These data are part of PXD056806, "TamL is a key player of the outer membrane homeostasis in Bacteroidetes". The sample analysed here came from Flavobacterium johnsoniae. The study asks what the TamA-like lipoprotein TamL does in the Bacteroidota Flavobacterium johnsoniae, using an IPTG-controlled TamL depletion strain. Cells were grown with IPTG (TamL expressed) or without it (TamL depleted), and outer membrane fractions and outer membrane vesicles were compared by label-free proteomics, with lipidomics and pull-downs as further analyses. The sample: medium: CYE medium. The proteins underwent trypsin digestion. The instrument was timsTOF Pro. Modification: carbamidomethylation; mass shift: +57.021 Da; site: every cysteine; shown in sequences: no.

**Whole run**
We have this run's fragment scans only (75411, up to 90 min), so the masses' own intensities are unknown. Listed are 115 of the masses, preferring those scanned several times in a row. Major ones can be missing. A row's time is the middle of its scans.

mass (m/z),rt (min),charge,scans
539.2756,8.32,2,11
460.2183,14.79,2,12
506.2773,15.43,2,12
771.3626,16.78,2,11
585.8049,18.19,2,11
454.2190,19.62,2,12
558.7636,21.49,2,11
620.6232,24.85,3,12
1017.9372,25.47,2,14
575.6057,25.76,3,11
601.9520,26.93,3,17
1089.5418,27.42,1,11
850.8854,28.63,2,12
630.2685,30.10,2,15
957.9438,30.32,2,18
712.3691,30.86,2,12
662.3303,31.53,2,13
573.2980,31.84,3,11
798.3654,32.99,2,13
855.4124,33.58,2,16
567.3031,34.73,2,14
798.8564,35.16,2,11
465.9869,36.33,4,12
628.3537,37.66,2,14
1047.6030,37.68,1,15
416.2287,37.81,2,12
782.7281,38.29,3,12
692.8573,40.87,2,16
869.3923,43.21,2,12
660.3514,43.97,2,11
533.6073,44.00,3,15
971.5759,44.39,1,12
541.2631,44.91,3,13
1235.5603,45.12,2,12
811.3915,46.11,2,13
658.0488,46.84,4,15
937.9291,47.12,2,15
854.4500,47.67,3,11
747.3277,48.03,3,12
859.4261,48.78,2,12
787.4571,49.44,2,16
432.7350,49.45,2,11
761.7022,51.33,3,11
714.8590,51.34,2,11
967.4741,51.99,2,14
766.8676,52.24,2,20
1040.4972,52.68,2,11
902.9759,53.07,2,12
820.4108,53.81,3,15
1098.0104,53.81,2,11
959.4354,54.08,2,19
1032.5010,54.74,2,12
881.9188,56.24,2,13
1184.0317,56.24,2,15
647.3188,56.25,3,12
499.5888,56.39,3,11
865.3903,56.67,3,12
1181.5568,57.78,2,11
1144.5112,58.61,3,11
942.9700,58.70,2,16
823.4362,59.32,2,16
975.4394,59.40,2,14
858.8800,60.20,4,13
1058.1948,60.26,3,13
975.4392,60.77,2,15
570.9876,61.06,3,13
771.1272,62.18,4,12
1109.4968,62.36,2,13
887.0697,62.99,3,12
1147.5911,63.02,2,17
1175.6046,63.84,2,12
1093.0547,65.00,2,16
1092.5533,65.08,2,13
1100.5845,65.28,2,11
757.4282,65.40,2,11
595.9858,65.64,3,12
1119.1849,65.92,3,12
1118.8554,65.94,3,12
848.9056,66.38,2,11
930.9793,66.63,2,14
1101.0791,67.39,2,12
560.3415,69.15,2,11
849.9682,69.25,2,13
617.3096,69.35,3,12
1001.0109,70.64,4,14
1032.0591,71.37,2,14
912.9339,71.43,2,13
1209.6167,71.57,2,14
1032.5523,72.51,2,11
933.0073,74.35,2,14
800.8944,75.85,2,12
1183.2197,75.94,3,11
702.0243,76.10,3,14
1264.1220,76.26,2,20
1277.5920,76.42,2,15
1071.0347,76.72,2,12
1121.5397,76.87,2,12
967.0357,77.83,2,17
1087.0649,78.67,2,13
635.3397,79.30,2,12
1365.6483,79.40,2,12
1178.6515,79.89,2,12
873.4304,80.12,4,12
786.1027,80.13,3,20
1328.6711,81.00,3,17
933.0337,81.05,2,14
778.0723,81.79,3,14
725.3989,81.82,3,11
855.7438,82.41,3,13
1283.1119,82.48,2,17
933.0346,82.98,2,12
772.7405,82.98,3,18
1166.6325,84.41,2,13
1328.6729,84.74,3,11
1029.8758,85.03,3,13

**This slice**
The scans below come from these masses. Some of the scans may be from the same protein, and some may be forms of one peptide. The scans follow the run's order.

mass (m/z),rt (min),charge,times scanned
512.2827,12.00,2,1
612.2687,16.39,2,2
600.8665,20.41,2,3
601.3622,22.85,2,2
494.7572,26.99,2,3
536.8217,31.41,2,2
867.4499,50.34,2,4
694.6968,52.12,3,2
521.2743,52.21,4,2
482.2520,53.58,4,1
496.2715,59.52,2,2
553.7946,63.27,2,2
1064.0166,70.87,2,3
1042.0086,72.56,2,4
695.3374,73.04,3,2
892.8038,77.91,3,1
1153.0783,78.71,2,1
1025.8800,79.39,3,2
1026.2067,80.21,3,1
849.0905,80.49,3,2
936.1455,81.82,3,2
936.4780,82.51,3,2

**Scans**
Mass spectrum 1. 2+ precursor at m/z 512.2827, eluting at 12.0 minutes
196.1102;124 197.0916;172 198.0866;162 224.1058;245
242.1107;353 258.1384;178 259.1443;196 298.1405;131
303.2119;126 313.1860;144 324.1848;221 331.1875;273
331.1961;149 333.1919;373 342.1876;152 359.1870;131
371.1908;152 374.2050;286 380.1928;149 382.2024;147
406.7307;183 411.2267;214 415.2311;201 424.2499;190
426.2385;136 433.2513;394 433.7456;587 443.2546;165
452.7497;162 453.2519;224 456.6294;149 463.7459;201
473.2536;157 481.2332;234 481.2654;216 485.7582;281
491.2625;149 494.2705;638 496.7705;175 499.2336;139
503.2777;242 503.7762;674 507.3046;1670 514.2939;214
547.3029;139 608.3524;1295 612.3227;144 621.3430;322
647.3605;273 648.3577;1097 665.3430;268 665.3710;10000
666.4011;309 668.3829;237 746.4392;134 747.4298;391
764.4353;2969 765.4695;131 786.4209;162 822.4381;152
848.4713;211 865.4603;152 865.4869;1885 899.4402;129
Assignments: y2 = 303.2119 | y4 = 507.3046 | y5 = 608.3524 | y6 = 665.3710 | y6++ = 333.1919 | y7 = 764.4353 | y8 = 865.4869 | y8++ = 433.2513 | b4 = 359.1870 | y6-H2O = 647.3605 | y6-NH3 = 648.3577 | y6-H2O++ = 324.1848 | y7-H2O = 746.4392 | y7-NH3++ = 374.2050 | y8-NH3 = 848.4713 | y8-H2O++ = 424.2499 | b3-H2O = 242.1107 | a4 = 331.1961 | precursor-H2O++ = 503.2777 | precursor-NH3++ = 503.7762
Likeliest peptide: GTTVGTGFKR (0.99)
Protein: SusC-like TonB-dependent receptor (Fjoh_4671, A5FAV4)

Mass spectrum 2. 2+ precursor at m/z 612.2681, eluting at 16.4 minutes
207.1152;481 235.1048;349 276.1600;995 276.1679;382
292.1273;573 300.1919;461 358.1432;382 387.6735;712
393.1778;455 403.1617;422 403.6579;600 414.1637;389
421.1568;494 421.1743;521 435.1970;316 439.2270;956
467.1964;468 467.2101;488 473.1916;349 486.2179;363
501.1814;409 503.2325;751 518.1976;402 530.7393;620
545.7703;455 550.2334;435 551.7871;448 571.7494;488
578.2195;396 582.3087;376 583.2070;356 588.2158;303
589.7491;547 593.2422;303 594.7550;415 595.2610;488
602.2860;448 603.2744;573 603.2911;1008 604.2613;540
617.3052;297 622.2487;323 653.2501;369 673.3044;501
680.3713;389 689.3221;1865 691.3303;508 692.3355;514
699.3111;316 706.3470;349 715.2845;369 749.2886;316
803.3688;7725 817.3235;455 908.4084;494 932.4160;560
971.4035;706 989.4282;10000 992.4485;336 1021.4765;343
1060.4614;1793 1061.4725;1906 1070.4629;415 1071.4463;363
Assignments: y2 = 276.1679 | y3 = 439.2270 | y4 = 602.2860 | y5 = 689.3221 | y6 = 803.3688 | y7 = 932.4160 | y8 = 989.4282 | y9 = 1060.4614 | y9++ = 530.7393 | b2 = 235.1048 | b3 = 292.1273 | b4 = 421.1743 | b6 = 622.2487 | y6-H2O++ = 393.1778 | y8-H2O = 971.4035 | y8-H2O++ = 486.2179 | b4-H2O = 403.1617 | b5-NH3 = 518.1976 | a2 = 207.1152 | precursor-H2O++ = 603.2744 | int SYY = 414.1637 | y9 M+1 = 1061.4725
Likeliest peptide: YAGENSYYTR (0.99)
Protein: SusC-like TonB-dependent receptor (Fjoh_4671, A5FAV4)

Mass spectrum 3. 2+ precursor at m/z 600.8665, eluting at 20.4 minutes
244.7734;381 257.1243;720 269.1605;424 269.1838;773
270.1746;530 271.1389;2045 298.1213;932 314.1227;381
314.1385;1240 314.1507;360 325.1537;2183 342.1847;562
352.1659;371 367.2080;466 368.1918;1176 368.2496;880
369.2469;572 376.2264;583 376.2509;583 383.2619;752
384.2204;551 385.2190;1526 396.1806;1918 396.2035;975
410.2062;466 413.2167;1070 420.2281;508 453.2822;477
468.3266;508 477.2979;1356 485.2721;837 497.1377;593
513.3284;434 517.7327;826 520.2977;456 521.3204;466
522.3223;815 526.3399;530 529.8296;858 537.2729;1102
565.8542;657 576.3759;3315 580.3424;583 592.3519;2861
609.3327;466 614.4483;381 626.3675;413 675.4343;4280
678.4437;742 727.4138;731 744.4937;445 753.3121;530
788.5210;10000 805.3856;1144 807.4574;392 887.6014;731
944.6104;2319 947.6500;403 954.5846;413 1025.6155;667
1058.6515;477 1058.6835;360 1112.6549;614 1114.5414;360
Assignments: y3 = 376.2509 | y4 = 477.2979 | y5 = 576.3759 | y6 = 675.4343 | y7 = 788.5210 | y8 = 887.6014 | y9 = 944.6104 | y10 = 1058.6515 | y10++ = 529.8296 | b3 = 257.1243 | b4 = 314.1507 | b5 = 413.2167 | y10-NH3++ = 521.3204 | y11-NH3 = 1112.6549 | b5-NH3 = 396.1806 | b9-H2O = 807.4574 | a5 = 385.2190 | precursor-NH3++ = 592.3519 | int NGV = 271.1389 | int GVIV = 369.2469 | int NGVI = 384.2204
Likeliest peptide: AANGVIVVTTKK (0.99)
Protein: SusC-like TonB-dependent receptor (Fjoh_4671, A5FAV4)

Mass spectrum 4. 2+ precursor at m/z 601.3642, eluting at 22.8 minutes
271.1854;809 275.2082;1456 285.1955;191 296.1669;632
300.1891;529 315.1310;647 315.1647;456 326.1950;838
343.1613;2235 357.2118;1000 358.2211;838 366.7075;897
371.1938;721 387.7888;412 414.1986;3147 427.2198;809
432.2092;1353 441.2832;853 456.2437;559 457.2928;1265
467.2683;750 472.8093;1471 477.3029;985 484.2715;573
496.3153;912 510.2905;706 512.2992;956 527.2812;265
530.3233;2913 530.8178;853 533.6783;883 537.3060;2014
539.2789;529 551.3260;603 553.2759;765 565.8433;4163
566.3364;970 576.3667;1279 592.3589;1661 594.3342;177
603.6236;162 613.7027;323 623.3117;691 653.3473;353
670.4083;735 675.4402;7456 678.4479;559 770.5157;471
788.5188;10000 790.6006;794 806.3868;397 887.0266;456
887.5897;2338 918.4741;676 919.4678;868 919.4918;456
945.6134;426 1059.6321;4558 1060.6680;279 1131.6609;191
Relative to scan 3, this peptide measures about 1.00 Da heavier. The peaks in common include that scan's y4, y5, y6, y7 and y8. Shifted by that mass, divided by the ion's charge: scan 3's y10 to 1059.6321, y10++ to 530.3233.
Assignments: y2 = 275.2082 | y4 = 477.3029 | y5 = 576.3667 | y6 = 675.4402 | y7 = 788.5188 | y8 = 887.5897 | y9++ = 472.8093 | y10 = 1059.6321 | y10++ = 530.3233 | y11++ = 565.8433 | b4 = 315.1310 | b5 = 414.1986 | b6 = 527.2812 | y7-H2O = 770.5157 | precursor-H2O++ = 592.3589 | int VVT = 300.1891 | int AN(+0.98)GV = 343.1613
Likeliest peptide: AAN(+0.98)GVIVVTTKK (0.99)
Protein: SusC-like TonB-dependent receptor (Fjoh_4671, A5FAV4)

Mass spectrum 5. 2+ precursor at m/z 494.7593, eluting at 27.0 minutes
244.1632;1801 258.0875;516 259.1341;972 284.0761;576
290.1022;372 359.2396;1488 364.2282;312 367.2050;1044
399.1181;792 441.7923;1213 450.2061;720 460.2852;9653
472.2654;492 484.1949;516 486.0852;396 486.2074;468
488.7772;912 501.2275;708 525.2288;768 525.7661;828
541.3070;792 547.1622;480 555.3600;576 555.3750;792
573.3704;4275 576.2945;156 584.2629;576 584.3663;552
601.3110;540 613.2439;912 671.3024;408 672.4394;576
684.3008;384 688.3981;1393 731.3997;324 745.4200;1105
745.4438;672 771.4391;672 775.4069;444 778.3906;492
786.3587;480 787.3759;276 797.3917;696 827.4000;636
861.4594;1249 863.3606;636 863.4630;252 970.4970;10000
Assignments: none made
Likeliest peptide: unknown

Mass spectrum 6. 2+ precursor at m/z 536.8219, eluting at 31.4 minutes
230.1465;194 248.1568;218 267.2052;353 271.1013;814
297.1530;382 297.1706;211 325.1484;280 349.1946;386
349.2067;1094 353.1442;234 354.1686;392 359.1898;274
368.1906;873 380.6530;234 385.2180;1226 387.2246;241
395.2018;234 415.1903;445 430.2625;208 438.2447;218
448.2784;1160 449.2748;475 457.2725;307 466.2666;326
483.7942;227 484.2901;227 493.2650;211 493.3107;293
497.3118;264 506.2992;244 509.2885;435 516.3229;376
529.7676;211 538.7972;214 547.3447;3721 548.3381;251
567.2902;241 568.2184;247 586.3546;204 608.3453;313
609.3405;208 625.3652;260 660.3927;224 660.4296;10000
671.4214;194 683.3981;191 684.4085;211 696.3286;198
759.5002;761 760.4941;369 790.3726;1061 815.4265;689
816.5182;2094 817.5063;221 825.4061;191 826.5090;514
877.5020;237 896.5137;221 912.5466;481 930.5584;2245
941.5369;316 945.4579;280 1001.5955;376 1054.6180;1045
Relative to scan 3, this peptide measures about 128.09 Da lighter. Moved by the same mass: scan 3's y3 to 248.1568 (y2 here), y4 to 349.2067 (y3 here), y5 to 448.2784 (y4 here), y6 to 547.3447 (y5 here), y7 to 660.4296 (y6 here).
Assignments: y2 = 248.1568 | y3 = 349.2067 | y4 = 448.2784 | y5 = 547.3447 | y6 = 660.4296 | y7 = 759.5002 | y8 = 816.5182 | y9 = 930.5584 | y10 = 1001.5955 | b7 = 625.3652 | y2-H2O = 230.1465 | y4-H2O = 430.2625 | y9-H2O = 912.5466 | y9-NH3++ = 457.2725 | b5-H2O = 395.2018 | b7-NH3 = 608.3453
Likeliest peptide: AANGVIVVTTK (0.99)
Protein: SusC-like TonB-dependent receptor (Fjoh_4671, A5FAV4)

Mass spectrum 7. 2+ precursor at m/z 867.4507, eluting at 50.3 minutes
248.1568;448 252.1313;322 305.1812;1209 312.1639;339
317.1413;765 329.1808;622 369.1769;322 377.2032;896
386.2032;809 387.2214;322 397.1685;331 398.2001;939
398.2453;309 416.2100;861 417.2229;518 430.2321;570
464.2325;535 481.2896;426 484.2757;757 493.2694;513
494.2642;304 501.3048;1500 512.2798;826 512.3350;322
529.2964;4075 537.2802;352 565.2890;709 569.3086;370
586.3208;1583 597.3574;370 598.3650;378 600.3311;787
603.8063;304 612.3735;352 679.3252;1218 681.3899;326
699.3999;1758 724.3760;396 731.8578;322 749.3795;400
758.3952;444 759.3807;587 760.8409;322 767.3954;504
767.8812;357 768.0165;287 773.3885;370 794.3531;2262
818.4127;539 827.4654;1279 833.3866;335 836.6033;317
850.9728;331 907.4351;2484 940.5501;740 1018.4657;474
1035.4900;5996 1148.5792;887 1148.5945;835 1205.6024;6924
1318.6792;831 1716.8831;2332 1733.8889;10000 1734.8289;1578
Assignments: y3 = 377.2032 | y4 = 464.2325 | y5 = 565.2890 | y6 = 679.3252 | y7 = 794.3531 | y8 = 907.4351 | y9 = 1035.4900 | y10 = 1148.5792 | y11 = 1205.6024 | y12 = 1318.6792 | y14++ = 767.3954 | b4 = 416.2100 | b5 = 529.2964 | b6 = 586.3208 | b7 = 699.3999 | b8 = 827.4654 | b9 = 940.5501 | y9-NH3 = 1018.4657 | y14-H2O++ = 758.3952 | b4-H2O = 398.2001 | b5-NH3 = 512.2798 | b7-H2O = 681.3899 | a5 = 501.3048 | precursor = 1733.8889 | int SQL = 329.1808 | int SQLG = 386.2032 | int TSQL = 430.2321
Likeliest peptide: VTSQLGLQLDNTSTEK (0.99)
Protein: SusC-like TonB-dependent receptor (Fjoh_4671, A5FAV4)

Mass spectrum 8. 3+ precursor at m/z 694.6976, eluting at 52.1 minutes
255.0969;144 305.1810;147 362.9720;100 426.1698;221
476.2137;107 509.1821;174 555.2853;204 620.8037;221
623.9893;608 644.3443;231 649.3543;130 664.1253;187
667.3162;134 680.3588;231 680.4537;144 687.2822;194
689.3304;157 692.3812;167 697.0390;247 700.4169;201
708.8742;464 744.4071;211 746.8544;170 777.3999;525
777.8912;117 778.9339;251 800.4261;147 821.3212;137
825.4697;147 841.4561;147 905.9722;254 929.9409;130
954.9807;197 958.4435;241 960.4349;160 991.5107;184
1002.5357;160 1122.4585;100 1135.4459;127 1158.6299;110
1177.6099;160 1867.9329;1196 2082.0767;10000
Assignments: y6 = 744.4071 | y11++ = 644.3443 | y12++ = 708.8742 | y13++ = 777.3999 | y14++ = 841.4561 | y15++ = 905.9722 | y16 = 1867.9329 | y7-H2O = 825.4697 | b14-NH3++ = 746.8544 | precursor = 2082.0767
Likeliest peptide: TLGEKHEIEAMVGNELRR (0.90)
Protein: SusC-like TonB-dependent receptor (Fjoh_4671, A5FAV4)

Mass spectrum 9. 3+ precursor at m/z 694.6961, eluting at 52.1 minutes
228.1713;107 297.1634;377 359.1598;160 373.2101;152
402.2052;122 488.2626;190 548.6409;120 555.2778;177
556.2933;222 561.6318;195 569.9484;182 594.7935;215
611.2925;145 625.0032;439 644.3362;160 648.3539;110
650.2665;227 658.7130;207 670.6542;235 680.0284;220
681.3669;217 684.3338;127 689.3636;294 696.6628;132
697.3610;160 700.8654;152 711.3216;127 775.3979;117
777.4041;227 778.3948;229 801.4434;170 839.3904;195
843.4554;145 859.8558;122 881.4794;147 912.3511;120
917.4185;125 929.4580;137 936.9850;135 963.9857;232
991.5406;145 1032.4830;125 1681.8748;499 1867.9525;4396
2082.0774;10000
The same precursor as scan 8 and at about the same time. Recurring here: that scan's y11++, y13++ and y16.
Assignments: y11++ = 644.3362 | y13++ = 777.4041 | y14 = 1681.8748 | y16 = 1867.9525 | b6-H2O = 648.3539 | b11-H2O++ = 611.2925 | precursor = 2082.0774
Likeliest peptide: TLGEKHEIEAMVGNELRR (0.60)
Protein: SusC-like TonB-dependent receptor (Fjoh_4671, A5FAV4), if the peptide is right

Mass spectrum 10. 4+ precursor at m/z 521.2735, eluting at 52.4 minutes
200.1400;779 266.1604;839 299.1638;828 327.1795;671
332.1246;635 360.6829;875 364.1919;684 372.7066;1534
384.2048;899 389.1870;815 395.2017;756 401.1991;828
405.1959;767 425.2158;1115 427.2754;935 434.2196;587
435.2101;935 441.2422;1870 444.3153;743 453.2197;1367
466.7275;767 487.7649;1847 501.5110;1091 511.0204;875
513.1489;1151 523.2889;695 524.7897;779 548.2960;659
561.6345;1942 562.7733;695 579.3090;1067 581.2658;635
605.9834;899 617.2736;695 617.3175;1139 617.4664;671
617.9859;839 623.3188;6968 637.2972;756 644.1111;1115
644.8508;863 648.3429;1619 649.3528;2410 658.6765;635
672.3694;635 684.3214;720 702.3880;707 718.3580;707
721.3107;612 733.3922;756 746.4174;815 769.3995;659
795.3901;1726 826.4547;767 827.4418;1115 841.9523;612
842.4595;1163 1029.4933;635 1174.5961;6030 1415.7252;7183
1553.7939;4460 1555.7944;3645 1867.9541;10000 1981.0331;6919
Assignments: y6++ = 372.7066 | y8++ = 487.7649 | y9++ = 523.2889 | y10 = 1174.5961 | y13 = 1553.7939 | y16 = 1867.9541 | y16+++ = 623.3188 | y17 = 1981.0331 | b4 = 401.1991 | b7 = 795.3901 | y3-NH3 = 427.2754 | y6-NH3++ = 364.1919 | y7-NH3 = 826.4547 | b6-H2O = 648.3429 | int KH = 266.1604 | int EKH = 395.2017
Likeliest peptide: TLGEKHEIEAMVGNELRR (0.99)
Protein: SusC-like TonB-dependent receptor (Fjoh_4671, A5FAV4)

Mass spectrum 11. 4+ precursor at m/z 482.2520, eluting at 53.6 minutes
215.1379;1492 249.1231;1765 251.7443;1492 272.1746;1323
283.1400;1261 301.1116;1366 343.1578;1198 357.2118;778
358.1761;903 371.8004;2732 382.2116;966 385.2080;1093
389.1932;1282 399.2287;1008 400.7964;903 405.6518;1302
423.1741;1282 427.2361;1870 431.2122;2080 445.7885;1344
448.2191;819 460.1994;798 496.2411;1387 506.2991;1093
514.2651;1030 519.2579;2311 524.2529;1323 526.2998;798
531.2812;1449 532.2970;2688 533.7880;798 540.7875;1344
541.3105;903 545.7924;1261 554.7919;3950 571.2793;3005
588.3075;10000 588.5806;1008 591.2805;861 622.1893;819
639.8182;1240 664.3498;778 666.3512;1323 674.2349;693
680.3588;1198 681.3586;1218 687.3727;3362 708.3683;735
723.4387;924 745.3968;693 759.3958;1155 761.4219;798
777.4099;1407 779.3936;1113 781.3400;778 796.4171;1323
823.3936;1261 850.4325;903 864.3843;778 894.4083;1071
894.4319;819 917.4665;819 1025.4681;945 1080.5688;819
Assignments: y4 = 531.2812 | y5 = 588.3075 | y6 = 687.3727 | y15+++ = 571.2793 | b2 = 215.1379 | b6 = 666.3512 | b9++ = 519.2579 | b10++ = 554.7919 | y3-H2O = 399.2287 | y4-NH3 = 514.2651 | b7-H2O++ = 389.1932 | int GNE = 301.1116
Likeliest peptide: TLGEKHEIEAMVGNELR (0.90)
Protein: SusC-like TonB-dependent receptor (Fjoh_4671, A5FAV4)

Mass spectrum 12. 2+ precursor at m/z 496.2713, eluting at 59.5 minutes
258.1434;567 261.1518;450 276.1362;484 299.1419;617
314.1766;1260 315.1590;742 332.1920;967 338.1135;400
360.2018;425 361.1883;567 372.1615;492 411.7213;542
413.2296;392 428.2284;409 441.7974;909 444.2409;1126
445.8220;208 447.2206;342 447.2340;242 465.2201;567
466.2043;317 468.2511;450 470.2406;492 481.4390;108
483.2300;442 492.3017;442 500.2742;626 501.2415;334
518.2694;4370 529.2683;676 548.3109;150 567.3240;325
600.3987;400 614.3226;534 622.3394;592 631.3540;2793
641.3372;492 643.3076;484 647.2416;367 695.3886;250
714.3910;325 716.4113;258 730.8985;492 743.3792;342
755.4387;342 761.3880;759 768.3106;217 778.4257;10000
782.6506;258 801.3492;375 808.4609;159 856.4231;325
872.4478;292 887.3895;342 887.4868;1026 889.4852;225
Assignments: y3 = 332.1920 | y4 = 518.2694 | y5 = 631.3540 | y6 = 778.4257 | b3 = 361.1883 | y4-NH3 = 501.2415 | y5-NH3 = 614.3226 | y6-NH3 = 761.3880 | int LWQ = 428.2284
Likeliest peptide: NVFLWQGK (0.99)
Protein: Biosynthetic peptidoglycan transglycosylase (mtgA, A0A1M5TH98)

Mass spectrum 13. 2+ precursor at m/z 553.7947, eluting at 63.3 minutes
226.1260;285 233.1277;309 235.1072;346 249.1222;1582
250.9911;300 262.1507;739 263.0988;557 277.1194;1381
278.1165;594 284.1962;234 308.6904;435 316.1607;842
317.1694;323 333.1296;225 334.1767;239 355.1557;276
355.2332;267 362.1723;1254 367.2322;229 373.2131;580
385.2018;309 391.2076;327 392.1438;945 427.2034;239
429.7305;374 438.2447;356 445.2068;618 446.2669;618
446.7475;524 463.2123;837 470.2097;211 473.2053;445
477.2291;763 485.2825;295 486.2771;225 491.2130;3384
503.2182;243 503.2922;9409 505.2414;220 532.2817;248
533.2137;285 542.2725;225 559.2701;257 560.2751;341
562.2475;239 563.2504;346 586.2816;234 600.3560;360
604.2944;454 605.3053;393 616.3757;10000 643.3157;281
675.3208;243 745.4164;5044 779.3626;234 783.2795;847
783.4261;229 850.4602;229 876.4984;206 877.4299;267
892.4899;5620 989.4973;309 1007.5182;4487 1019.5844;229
Assignments: y2 = 262.1507 | y4 = 446.2669 | y5 = 503.2922 | y6 = 616.3757 | y6++ = 308.6904 | y7 = 745.4164 | y7++ = 373.2131 | y8 = 892.4899 | y8++ = 446.7475 | y9 = 1007.5182 | b3 = 362.1723 | b4 = 491.2130 | b5 = 604.2944 | y3-NH3 = 316.1607 | y5-H2O = 485.2825 | y9-H2O = 989.4973 | b4-H2O = 473.2053 | b5-H2O = 586.2816 | b6-H2O = 643.3157 | a3 = 334.1767 | int FE-CO = 249.1222 | int FE = 277.1194 | int LGL = 284.1962 | int LGLA = 355.2332 | int DFE = 392.1438
Likeliest peptide: VDFELGLASR (0.99)
Protein: SusC-like TonB-dependent receptor (Fjoh_4671, A5FAV4)

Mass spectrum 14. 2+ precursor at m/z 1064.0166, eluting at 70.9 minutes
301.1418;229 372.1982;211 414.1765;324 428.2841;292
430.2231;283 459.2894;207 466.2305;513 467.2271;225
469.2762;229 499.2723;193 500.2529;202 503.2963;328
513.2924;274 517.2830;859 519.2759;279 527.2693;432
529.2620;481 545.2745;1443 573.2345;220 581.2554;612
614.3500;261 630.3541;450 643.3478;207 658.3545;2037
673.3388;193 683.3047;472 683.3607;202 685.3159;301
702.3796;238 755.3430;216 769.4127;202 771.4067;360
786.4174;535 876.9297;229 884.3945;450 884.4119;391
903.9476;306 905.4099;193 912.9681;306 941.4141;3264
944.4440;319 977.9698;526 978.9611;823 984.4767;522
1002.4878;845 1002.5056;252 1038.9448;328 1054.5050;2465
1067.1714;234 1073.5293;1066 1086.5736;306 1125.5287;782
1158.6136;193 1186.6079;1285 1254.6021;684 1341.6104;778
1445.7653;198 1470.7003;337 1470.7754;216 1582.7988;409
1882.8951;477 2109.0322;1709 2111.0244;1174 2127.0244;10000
Assignments: y4 = 466.2305 | y5 = 581.2554 | y8 = 884.3945 | y9 = 941.4141 | y10 = 1054.5050 | y11 = 1125.5287 | y13 = 1341.6104 | y17++ = 876.9297 | y19++ = 977.9698 | b6 = 545.2745 | b7 = 658.3545 | b8 = 786.4174 | b10 = 1002.4878 | b11 = 1073.5293 | b12 = 1186.6079 | y18-NH3++ = 903.9476 | b5-H2O = 414.1765 | b6-H2O = 527.2693 | b10-H2O = 984.4767 | a12 = 1158.6136 | precursor = 2127.0244
Likeliest peptide: TAMAGIIQSEAIGTTTDFDGK (0.99)
Protein: SusC-like TonB-dependent receptor (Fjoh_4671, A5FAV4)

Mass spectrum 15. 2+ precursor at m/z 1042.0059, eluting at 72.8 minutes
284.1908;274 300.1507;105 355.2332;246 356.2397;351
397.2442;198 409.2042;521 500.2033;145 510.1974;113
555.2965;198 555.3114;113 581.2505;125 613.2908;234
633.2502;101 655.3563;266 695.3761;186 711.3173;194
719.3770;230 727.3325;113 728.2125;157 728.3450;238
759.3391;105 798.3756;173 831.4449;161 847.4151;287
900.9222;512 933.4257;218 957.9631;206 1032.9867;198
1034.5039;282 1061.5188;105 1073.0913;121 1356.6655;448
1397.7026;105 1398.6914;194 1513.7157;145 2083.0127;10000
Assignments: y3 = 409.2042 | y5 = 613.2908 | y6 = 727.3325 | b3 = 284.1908 | b4 = 355.2332 | b13 = 1356.6655 | precursor-H2O++ = 1032.9867
Likeliest peptide: AVIASEDATFLTHNGFDFK (0.90)
Protein: Biosynthetic peptidoglycan transglycosylase (mtgA, A0A1M5TH98)

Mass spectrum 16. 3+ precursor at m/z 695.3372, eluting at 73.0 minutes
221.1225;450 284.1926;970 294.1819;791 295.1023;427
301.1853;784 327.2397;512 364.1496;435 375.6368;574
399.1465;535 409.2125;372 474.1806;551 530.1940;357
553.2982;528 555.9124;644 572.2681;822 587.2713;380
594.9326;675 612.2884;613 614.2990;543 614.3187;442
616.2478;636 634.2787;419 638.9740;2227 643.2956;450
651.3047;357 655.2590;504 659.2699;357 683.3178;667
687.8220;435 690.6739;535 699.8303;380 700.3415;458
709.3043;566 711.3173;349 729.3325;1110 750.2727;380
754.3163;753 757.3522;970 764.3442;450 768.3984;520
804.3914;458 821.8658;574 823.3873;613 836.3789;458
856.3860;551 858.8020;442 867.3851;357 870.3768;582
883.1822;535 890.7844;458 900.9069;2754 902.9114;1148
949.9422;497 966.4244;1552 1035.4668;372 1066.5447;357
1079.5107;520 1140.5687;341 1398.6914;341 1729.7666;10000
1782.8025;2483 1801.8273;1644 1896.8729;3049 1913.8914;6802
Assignments: y2 = 294.1819 | y3 = 409.2125 | y8 = 966.4244 | y9 = 1079.5107 | y12 = 1398.6914 | y12++ = 699.8303 | y13++ = 757.3522 | y14++ = 821.8658 | y15 = 1729.7666 | y16++ = 900.9069 | y17 = 1913.8914 | b3 = 284.1926 | y15-H2O++ = 856.3860 | y16-H2O = 1782.8025 | y17-NH3 = 1896.8729 | b6-H2O = 553.2982
Likeliest peptide: AVIASEDATFLTHN(+0.98)GFDFK (0.90)
Protein: Biosynthetic peptidoglycan transglycosylase (mtgA, A0A1M5TH98)

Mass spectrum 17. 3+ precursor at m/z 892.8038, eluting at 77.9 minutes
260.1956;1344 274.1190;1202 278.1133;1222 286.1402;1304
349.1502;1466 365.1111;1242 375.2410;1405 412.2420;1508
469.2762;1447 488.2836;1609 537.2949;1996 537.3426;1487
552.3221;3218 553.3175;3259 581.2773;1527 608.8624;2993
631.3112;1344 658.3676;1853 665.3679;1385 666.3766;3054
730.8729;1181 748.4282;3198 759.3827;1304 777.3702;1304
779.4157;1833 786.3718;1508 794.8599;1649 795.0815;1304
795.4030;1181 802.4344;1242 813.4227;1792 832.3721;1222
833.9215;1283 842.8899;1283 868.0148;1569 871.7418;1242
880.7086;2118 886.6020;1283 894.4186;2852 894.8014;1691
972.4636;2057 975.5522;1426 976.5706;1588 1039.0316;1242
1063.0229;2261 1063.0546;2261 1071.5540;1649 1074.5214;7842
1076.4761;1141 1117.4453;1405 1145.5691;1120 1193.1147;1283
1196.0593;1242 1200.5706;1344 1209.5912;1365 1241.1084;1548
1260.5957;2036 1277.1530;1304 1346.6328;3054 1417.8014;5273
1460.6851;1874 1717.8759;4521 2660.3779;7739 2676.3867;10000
Assignments: y2 = 260.1956 | y4 = 537.2949 | y5 = 665.3679 | y8 = 1074.5214 | y9 = 1145.5691 | y11 = 1346.6328 | y12 = 1460.6851 | y13++ = 794.8599 | y19++ = 1063.0546 | y21++ = 1193.1147 | b4 = 552.3221 | b6 = 748.4282 | b9 = 975.5522 | b9++ = 488.2836 | b11++ = 608.8624 | b13 = 1417.8014 | b16 = 1717.8759 | y6-NH3 = 795.4030 | y13-NH3++ = 786.3718 | y14-NH3++ = 842.8899 | b21-NH3++ = 1200.5706 | precursor = 2676.3867 | int IIQN = 469.2762
Likeliest peptide: KYFLPVGGIIQNSNADFFQYNLK (0.99)
Protein: SusC-like TonB-dependent receptor (Fjoh_4671, A5FAV4)

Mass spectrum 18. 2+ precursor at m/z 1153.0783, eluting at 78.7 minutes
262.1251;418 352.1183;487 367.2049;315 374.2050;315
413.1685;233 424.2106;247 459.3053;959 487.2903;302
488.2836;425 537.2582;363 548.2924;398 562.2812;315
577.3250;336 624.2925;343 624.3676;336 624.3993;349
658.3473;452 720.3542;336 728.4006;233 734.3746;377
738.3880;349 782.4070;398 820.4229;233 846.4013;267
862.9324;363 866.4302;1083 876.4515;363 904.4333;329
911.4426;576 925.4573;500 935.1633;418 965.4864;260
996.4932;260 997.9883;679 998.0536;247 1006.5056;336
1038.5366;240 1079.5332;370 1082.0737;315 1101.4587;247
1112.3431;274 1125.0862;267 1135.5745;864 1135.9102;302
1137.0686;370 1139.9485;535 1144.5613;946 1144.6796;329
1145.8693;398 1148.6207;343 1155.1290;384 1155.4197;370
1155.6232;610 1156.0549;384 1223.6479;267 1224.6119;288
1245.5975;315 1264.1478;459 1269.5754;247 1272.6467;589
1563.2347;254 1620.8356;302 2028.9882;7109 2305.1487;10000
Assignments: y7 = 866.4302 | y8 = 965.4864 | y18 = 2028.9882 | b3 = 374.2050 | b4 = 487.2903 | b8 = 925.4573 | b9 = 996.4932 | b7-H2O = 820.4229 | precursor-NH3++ = 1144.5613 | int PLYST = 562.2812
Likeliest peptide: YLPLYSTSASWAVSEENFLK (0.90)
Protein: SusC-like TonB-dependent receptor (Fjoh_4671, A5FAV4)

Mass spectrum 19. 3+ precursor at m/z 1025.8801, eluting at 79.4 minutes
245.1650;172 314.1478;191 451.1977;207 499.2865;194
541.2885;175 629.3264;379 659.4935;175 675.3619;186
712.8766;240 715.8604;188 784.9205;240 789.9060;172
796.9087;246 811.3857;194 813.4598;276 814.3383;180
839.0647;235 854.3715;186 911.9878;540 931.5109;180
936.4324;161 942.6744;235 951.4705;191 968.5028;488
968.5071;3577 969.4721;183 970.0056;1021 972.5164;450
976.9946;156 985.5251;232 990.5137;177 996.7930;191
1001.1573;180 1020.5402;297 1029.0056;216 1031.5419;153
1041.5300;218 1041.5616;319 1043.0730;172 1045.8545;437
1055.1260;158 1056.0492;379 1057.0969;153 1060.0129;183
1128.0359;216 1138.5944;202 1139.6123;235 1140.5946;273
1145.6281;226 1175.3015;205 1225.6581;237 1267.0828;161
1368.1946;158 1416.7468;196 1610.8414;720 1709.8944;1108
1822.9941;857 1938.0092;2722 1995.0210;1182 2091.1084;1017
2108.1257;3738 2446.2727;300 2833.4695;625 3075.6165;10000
Assignments: y6 = 629.3264 | y9 = 968.5028 | y10++ = 541.2885 | y11 = 1138.5944 | y17++ = 931.5109 | b8 = 813.4598 | b14++ = 712.8766 | b15 = 1610.8414 | b16 = 1709.8944 | b17 = 1822.9941 | b17++ = 911.9878 | b18 = 1938.0092 | b19 = 1995.0210 | b20 = 2108.1257 | b27++ = 1416.7468 | y9-NH3 = 951.4705 | y13-NH3++ = 675.3619 | b15-H2O++ = 796.9087 | b20-NH3 = 2091.1084 | precursor = 3075.6165
Likeliest peptide: IRGTASLNGTQDPLWVLDGLPLEGNDVPK (0.90)
Protein: SusC-like TonB-dependent receptor (Fjoh_4671, A5FAV4)

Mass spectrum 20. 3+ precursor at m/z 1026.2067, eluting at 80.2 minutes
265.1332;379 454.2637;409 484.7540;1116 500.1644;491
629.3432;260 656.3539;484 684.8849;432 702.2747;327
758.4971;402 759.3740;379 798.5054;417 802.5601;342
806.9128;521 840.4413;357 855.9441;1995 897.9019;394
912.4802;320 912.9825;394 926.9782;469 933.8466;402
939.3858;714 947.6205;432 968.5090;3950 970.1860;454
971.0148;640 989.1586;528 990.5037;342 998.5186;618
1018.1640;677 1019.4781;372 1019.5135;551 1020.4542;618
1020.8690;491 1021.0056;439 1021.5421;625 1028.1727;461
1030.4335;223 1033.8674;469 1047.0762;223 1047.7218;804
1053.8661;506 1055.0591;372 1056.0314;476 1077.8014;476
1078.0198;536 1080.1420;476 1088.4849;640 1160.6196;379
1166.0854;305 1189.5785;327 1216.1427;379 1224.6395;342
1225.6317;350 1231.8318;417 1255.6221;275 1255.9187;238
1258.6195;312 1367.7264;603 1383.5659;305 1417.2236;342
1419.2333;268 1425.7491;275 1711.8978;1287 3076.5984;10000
Assignments: y9 = 968.5090 | y9++ = 484.7540 | y22++ = 1189.5785 | b14 = 1425.7491 | b16++ = 855.9441 | b17++ = 912.4802 | b19++ = 998.5186 | b20++ = 1055.0591 | b23++ = 1224.6395 | b27++ = 1417.2236 | b23-NH3++ = 1216.1427 | precursor = 3076.5984 | b17++ M+1 = 912.9825
Likeliest peptide: IRGTASLN(+0.98)GTQDPLWVLDGLPLEGNDVPK (0.30)
Protein: SusC-like TonB-dependent receptor (Fjoh_4671, A5FAV4), if the peptide is right

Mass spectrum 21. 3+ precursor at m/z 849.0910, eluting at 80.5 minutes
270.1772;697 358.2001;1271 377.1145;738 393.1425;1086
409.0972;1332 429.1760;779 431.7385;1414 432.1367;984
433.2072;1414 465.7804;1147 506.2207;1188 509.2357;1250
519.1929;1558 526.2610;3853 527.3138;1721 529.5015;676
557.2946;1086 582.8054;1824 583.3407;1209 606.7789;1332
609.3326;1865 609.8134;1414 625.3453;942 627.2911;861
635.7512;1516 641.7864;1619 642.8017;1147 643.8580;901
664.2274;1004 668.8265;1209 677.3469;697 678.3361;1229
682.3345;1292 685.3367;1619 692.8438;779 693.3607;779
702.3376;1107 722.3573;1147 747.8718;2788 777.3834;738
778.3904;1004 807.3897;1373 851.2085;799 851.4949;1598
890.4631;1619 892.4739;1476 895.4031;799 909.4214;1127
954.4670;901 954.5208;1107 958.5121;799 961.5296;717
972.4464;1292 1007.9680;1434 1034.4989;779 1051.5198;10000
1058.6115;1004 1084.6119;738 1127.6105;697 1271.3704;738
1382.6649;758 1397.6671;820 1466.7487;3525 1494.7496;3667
Assignments: y3 = 433.2072 | y5 = 693.3607 | y6 = 807.3897 | y7 = 954.4670 | y8 = 1051.5198 | y8++ = 526.2610 | y9++ = 582.8054 | b7 = 777.3834 | b8 = 890.4631 | b12++ = 609.8134 | b14 = 1494.7496 | b14++ = 747.8718 | y8-NH3 = 1034.4989 | b6-H2O = 702.3376 | b13-H2O++ = 682.3345 | a14 = 1466.7487 | int GGDY = 393.1425
Likeliest peptide: YDKDVVGLVGGDYIPFNFLEER (0.90)
Protein: SusC-like TonB-dependent receptor (Fjoh_4671, A5FAV4)

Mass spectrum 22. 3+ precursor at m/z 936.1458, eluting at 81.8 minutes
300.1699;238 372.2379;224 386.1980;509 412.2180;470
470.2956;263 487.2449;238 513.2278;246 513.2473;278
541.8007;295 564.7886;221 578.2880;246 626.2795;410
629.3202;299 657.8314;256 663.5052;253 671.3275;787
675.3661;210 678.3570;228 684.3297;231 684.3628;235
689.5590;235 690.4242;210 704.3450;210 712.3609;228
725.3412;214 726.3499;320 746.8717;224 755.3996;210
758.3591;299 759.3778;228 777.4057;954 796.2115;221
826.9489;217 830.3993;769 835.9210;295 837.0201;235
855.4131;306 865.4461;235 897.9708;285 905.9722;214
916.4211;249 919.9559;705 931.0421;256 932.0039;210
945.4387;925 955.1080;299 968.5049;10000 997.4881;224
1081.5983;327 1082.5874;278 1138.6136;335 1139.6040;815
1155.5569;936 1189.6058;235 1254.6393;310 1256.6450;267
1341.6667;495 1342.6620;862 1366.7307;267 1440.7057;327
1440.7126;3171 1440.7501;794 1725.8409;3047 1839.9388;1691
Relative to scan 19, the neutral mass is about 269.20 Da lighter. Shared peaks include that scan's y6, y9 and y11. Shifted by that mass: scan 19's b15 to 1341.6667 (b13 here), b16 to 1440.7126 (b14 here), b19 to 1725.8409 (b17 here).
Assignments: y6 = 629.3202 | y7 = 758.3591 | y9 = 968.5049 | y10 = 1081.5983 | y11 = 1138.6136 | y13 = 1366.7307 | b9 = 830.3993 | b10 = 945.4387 | b12 = 1155.5569 | b13 = 1341.6667 | b14 = 1440.7126 | b17 = 1725.8409 | b5-H2O = 412.2180 | b8-H2O = 684.3297 | int LW = 300.1699 | int PLEGND = 626.2795
Likeliest peptide: GTASLNGTQDPLWVLDGLPLEGNDVPK (0.90)
Protein: SusC-like TonB-dependent receptor (Fjoh_4671, A5FAV4)

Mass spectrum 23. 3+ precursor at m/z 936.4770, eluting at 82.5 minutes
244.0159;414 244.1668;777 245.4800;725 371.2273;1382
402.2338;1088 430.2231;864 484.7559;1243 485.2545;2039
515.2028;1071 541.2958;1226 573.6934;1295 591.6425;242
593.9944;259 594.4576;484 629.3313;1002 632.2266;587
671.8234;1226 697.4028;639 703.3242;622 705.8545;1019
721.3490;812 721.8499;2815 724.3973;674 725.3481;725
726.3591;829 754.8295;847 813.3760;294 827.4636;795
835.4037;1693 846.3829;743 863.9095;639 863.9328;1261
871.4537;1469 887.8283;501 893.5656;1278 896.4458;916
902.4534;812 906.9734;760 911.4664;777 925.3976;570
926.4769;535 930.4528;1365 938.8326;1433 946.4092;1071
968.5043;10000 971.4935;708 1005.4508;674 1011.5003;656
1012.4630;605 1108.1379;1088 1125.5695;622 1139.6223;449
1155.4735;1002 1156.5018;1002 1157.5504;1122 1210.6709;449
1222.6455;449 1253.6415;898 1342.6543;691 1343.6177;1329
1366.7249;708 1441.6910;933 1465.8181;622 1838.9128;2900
Against scan 22, this peptide measures about 0.99 Da heavier. Recurring here: that scan's y6, y9 and y13. Shifted by that mass: that scan's b14 to 1441.6910.
Assignments: y2 = 244.1668 | y6 = 629.3313 | y8 = 871.4537 | y9 = 968.5043 | y9++ = 484.7559 | y10++ = 541.2958 | y12 = 1253.6415 | y13 = 1366.7249 | b5 = 430.2231 | b8 = 703.3242 | b10 = 946.4092 | b14 = 1441.6910 | y14-H2O++ = 724.3973 | b9-H2O = 813.3760 | a5 = 402.2338 | precursor-H2O+++ = 930.4528
Likeliest peptide: GTASLN(+0.98)GTQDPLWVLDGLPLEGNDVPK (0.85)
Protein: SusC-like TonB-dependent receptor (Fjoh_4671, A5FAV4)

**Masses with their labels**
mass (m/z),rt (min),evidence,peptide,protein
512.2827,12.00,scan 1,GTTVGTGFKR,SusC-like TonB-dependent receptor (A5FAV4)
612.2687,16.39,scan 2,YAGENSYYTR,SusC-like TonB-dependent receptor (A5FAV4)
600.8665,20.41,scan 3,AANGVIVVTTKK,SusC-like TonB-dependent receptor (A5FAV4)
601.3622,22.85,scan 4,AAN(+0.98)GVIVVTTKK,SusC-like TonB-dependent receptor (A5FAV4)
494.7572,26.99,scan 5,unlabelled,-
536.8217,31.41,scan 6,AANGVIVVTTK,SusC-like TonB-dependent receptor (A5FAV4)
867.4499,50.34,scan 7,VTSQLGLQLDNTSTEK,SusC-like TonB-dependent receptor (A5FAV4)
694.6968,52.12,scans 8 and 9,TLGEKHEIEAMVGNELRR,SusC-like TonB-dependent receptor (A5FAV4)
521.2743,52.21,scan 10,TLGEKHEIEAMVGNELRR,SusC-like TonB-dependent receptor (A5FAV4)
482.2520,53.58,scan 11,TLGEKHEIEAMVGNELR,SusC-like TonB-dependent receptor (A5FAV4)
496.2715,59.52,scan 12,NVFLWQGK,mtgA
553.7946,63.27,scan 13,VDFELGLASR,SusC-like TonB-dependent receptor (A5FAV4)
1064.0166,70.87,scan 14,TAMAGIIQSEAIGTTTDFDGK,SusC-like TonB-dependent receptor (A5FAV4)
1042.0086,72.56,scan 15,AVIASEDATFLTHNGFDFK,mtgA
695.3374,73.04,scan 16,AVIASEDATFLTHN(+0.98)GFDFK,mtgA
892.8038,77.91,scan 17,KYFLPVGGIIQNSNADFFQYNLK,SusC-like TonB-dependent receptor (A5FAV4)
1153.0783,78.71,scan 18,YLPLYSTSASWAVSEENFLK,SusC-like TonB-dependent receptor (A5FAV4)
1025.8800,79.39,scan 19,IRGTASLNGTQDPLWVLDGLPLEGNDVPK,SusC-like TonB-dependent receptor (A5FAV4)
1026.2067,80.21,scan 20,IRGTASLN(+0.98)GTQDPLWVLDGLPLEGNDVPK (only a guess),"SusC-like TonB-dependent receptor (A5FAV4), if the peptide is right"
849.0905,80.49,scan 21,YDKDVVGLVGGDYIPFNFLEER,SusC-like TonB-dependent receptor (A5FAV4)
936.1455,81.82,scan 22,GTASLNGTQDPLWVLDGLPLEGNDVPK,SusC-like TonB-dependent receptor (A5FAV4)
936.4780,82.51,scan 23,GTASLN(+0.98)GTQDPLWVLDGLPLEGNDVPK,SusC-like TonB-dependent receptor (A5FAV4)

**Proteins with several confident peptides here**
- Scans 1, 2, 3, 4, 6, 7, 8, 10, 11, 13, 14, 17, 18, 19, 21, 22 and 23: 14 peptides of SusC-like TonB-dependent receptor (Fjoh_4671, A5FAV4). These scans cover residues 53-73, 180-208, 250-261, 295-304, 392-401, 464-485, 513-538, 552-574, 582-599 and 684-703 of its 1111 residues. Scans 9 and 20 may belong here too.
- Scans 12, 15 and 16: 2 peptides of Biosynthetic peptidoglycan transglycosylase (mtgA, A0A1M5TH98). These scans cover residues 100-118 and 146-153 of its 261 residues.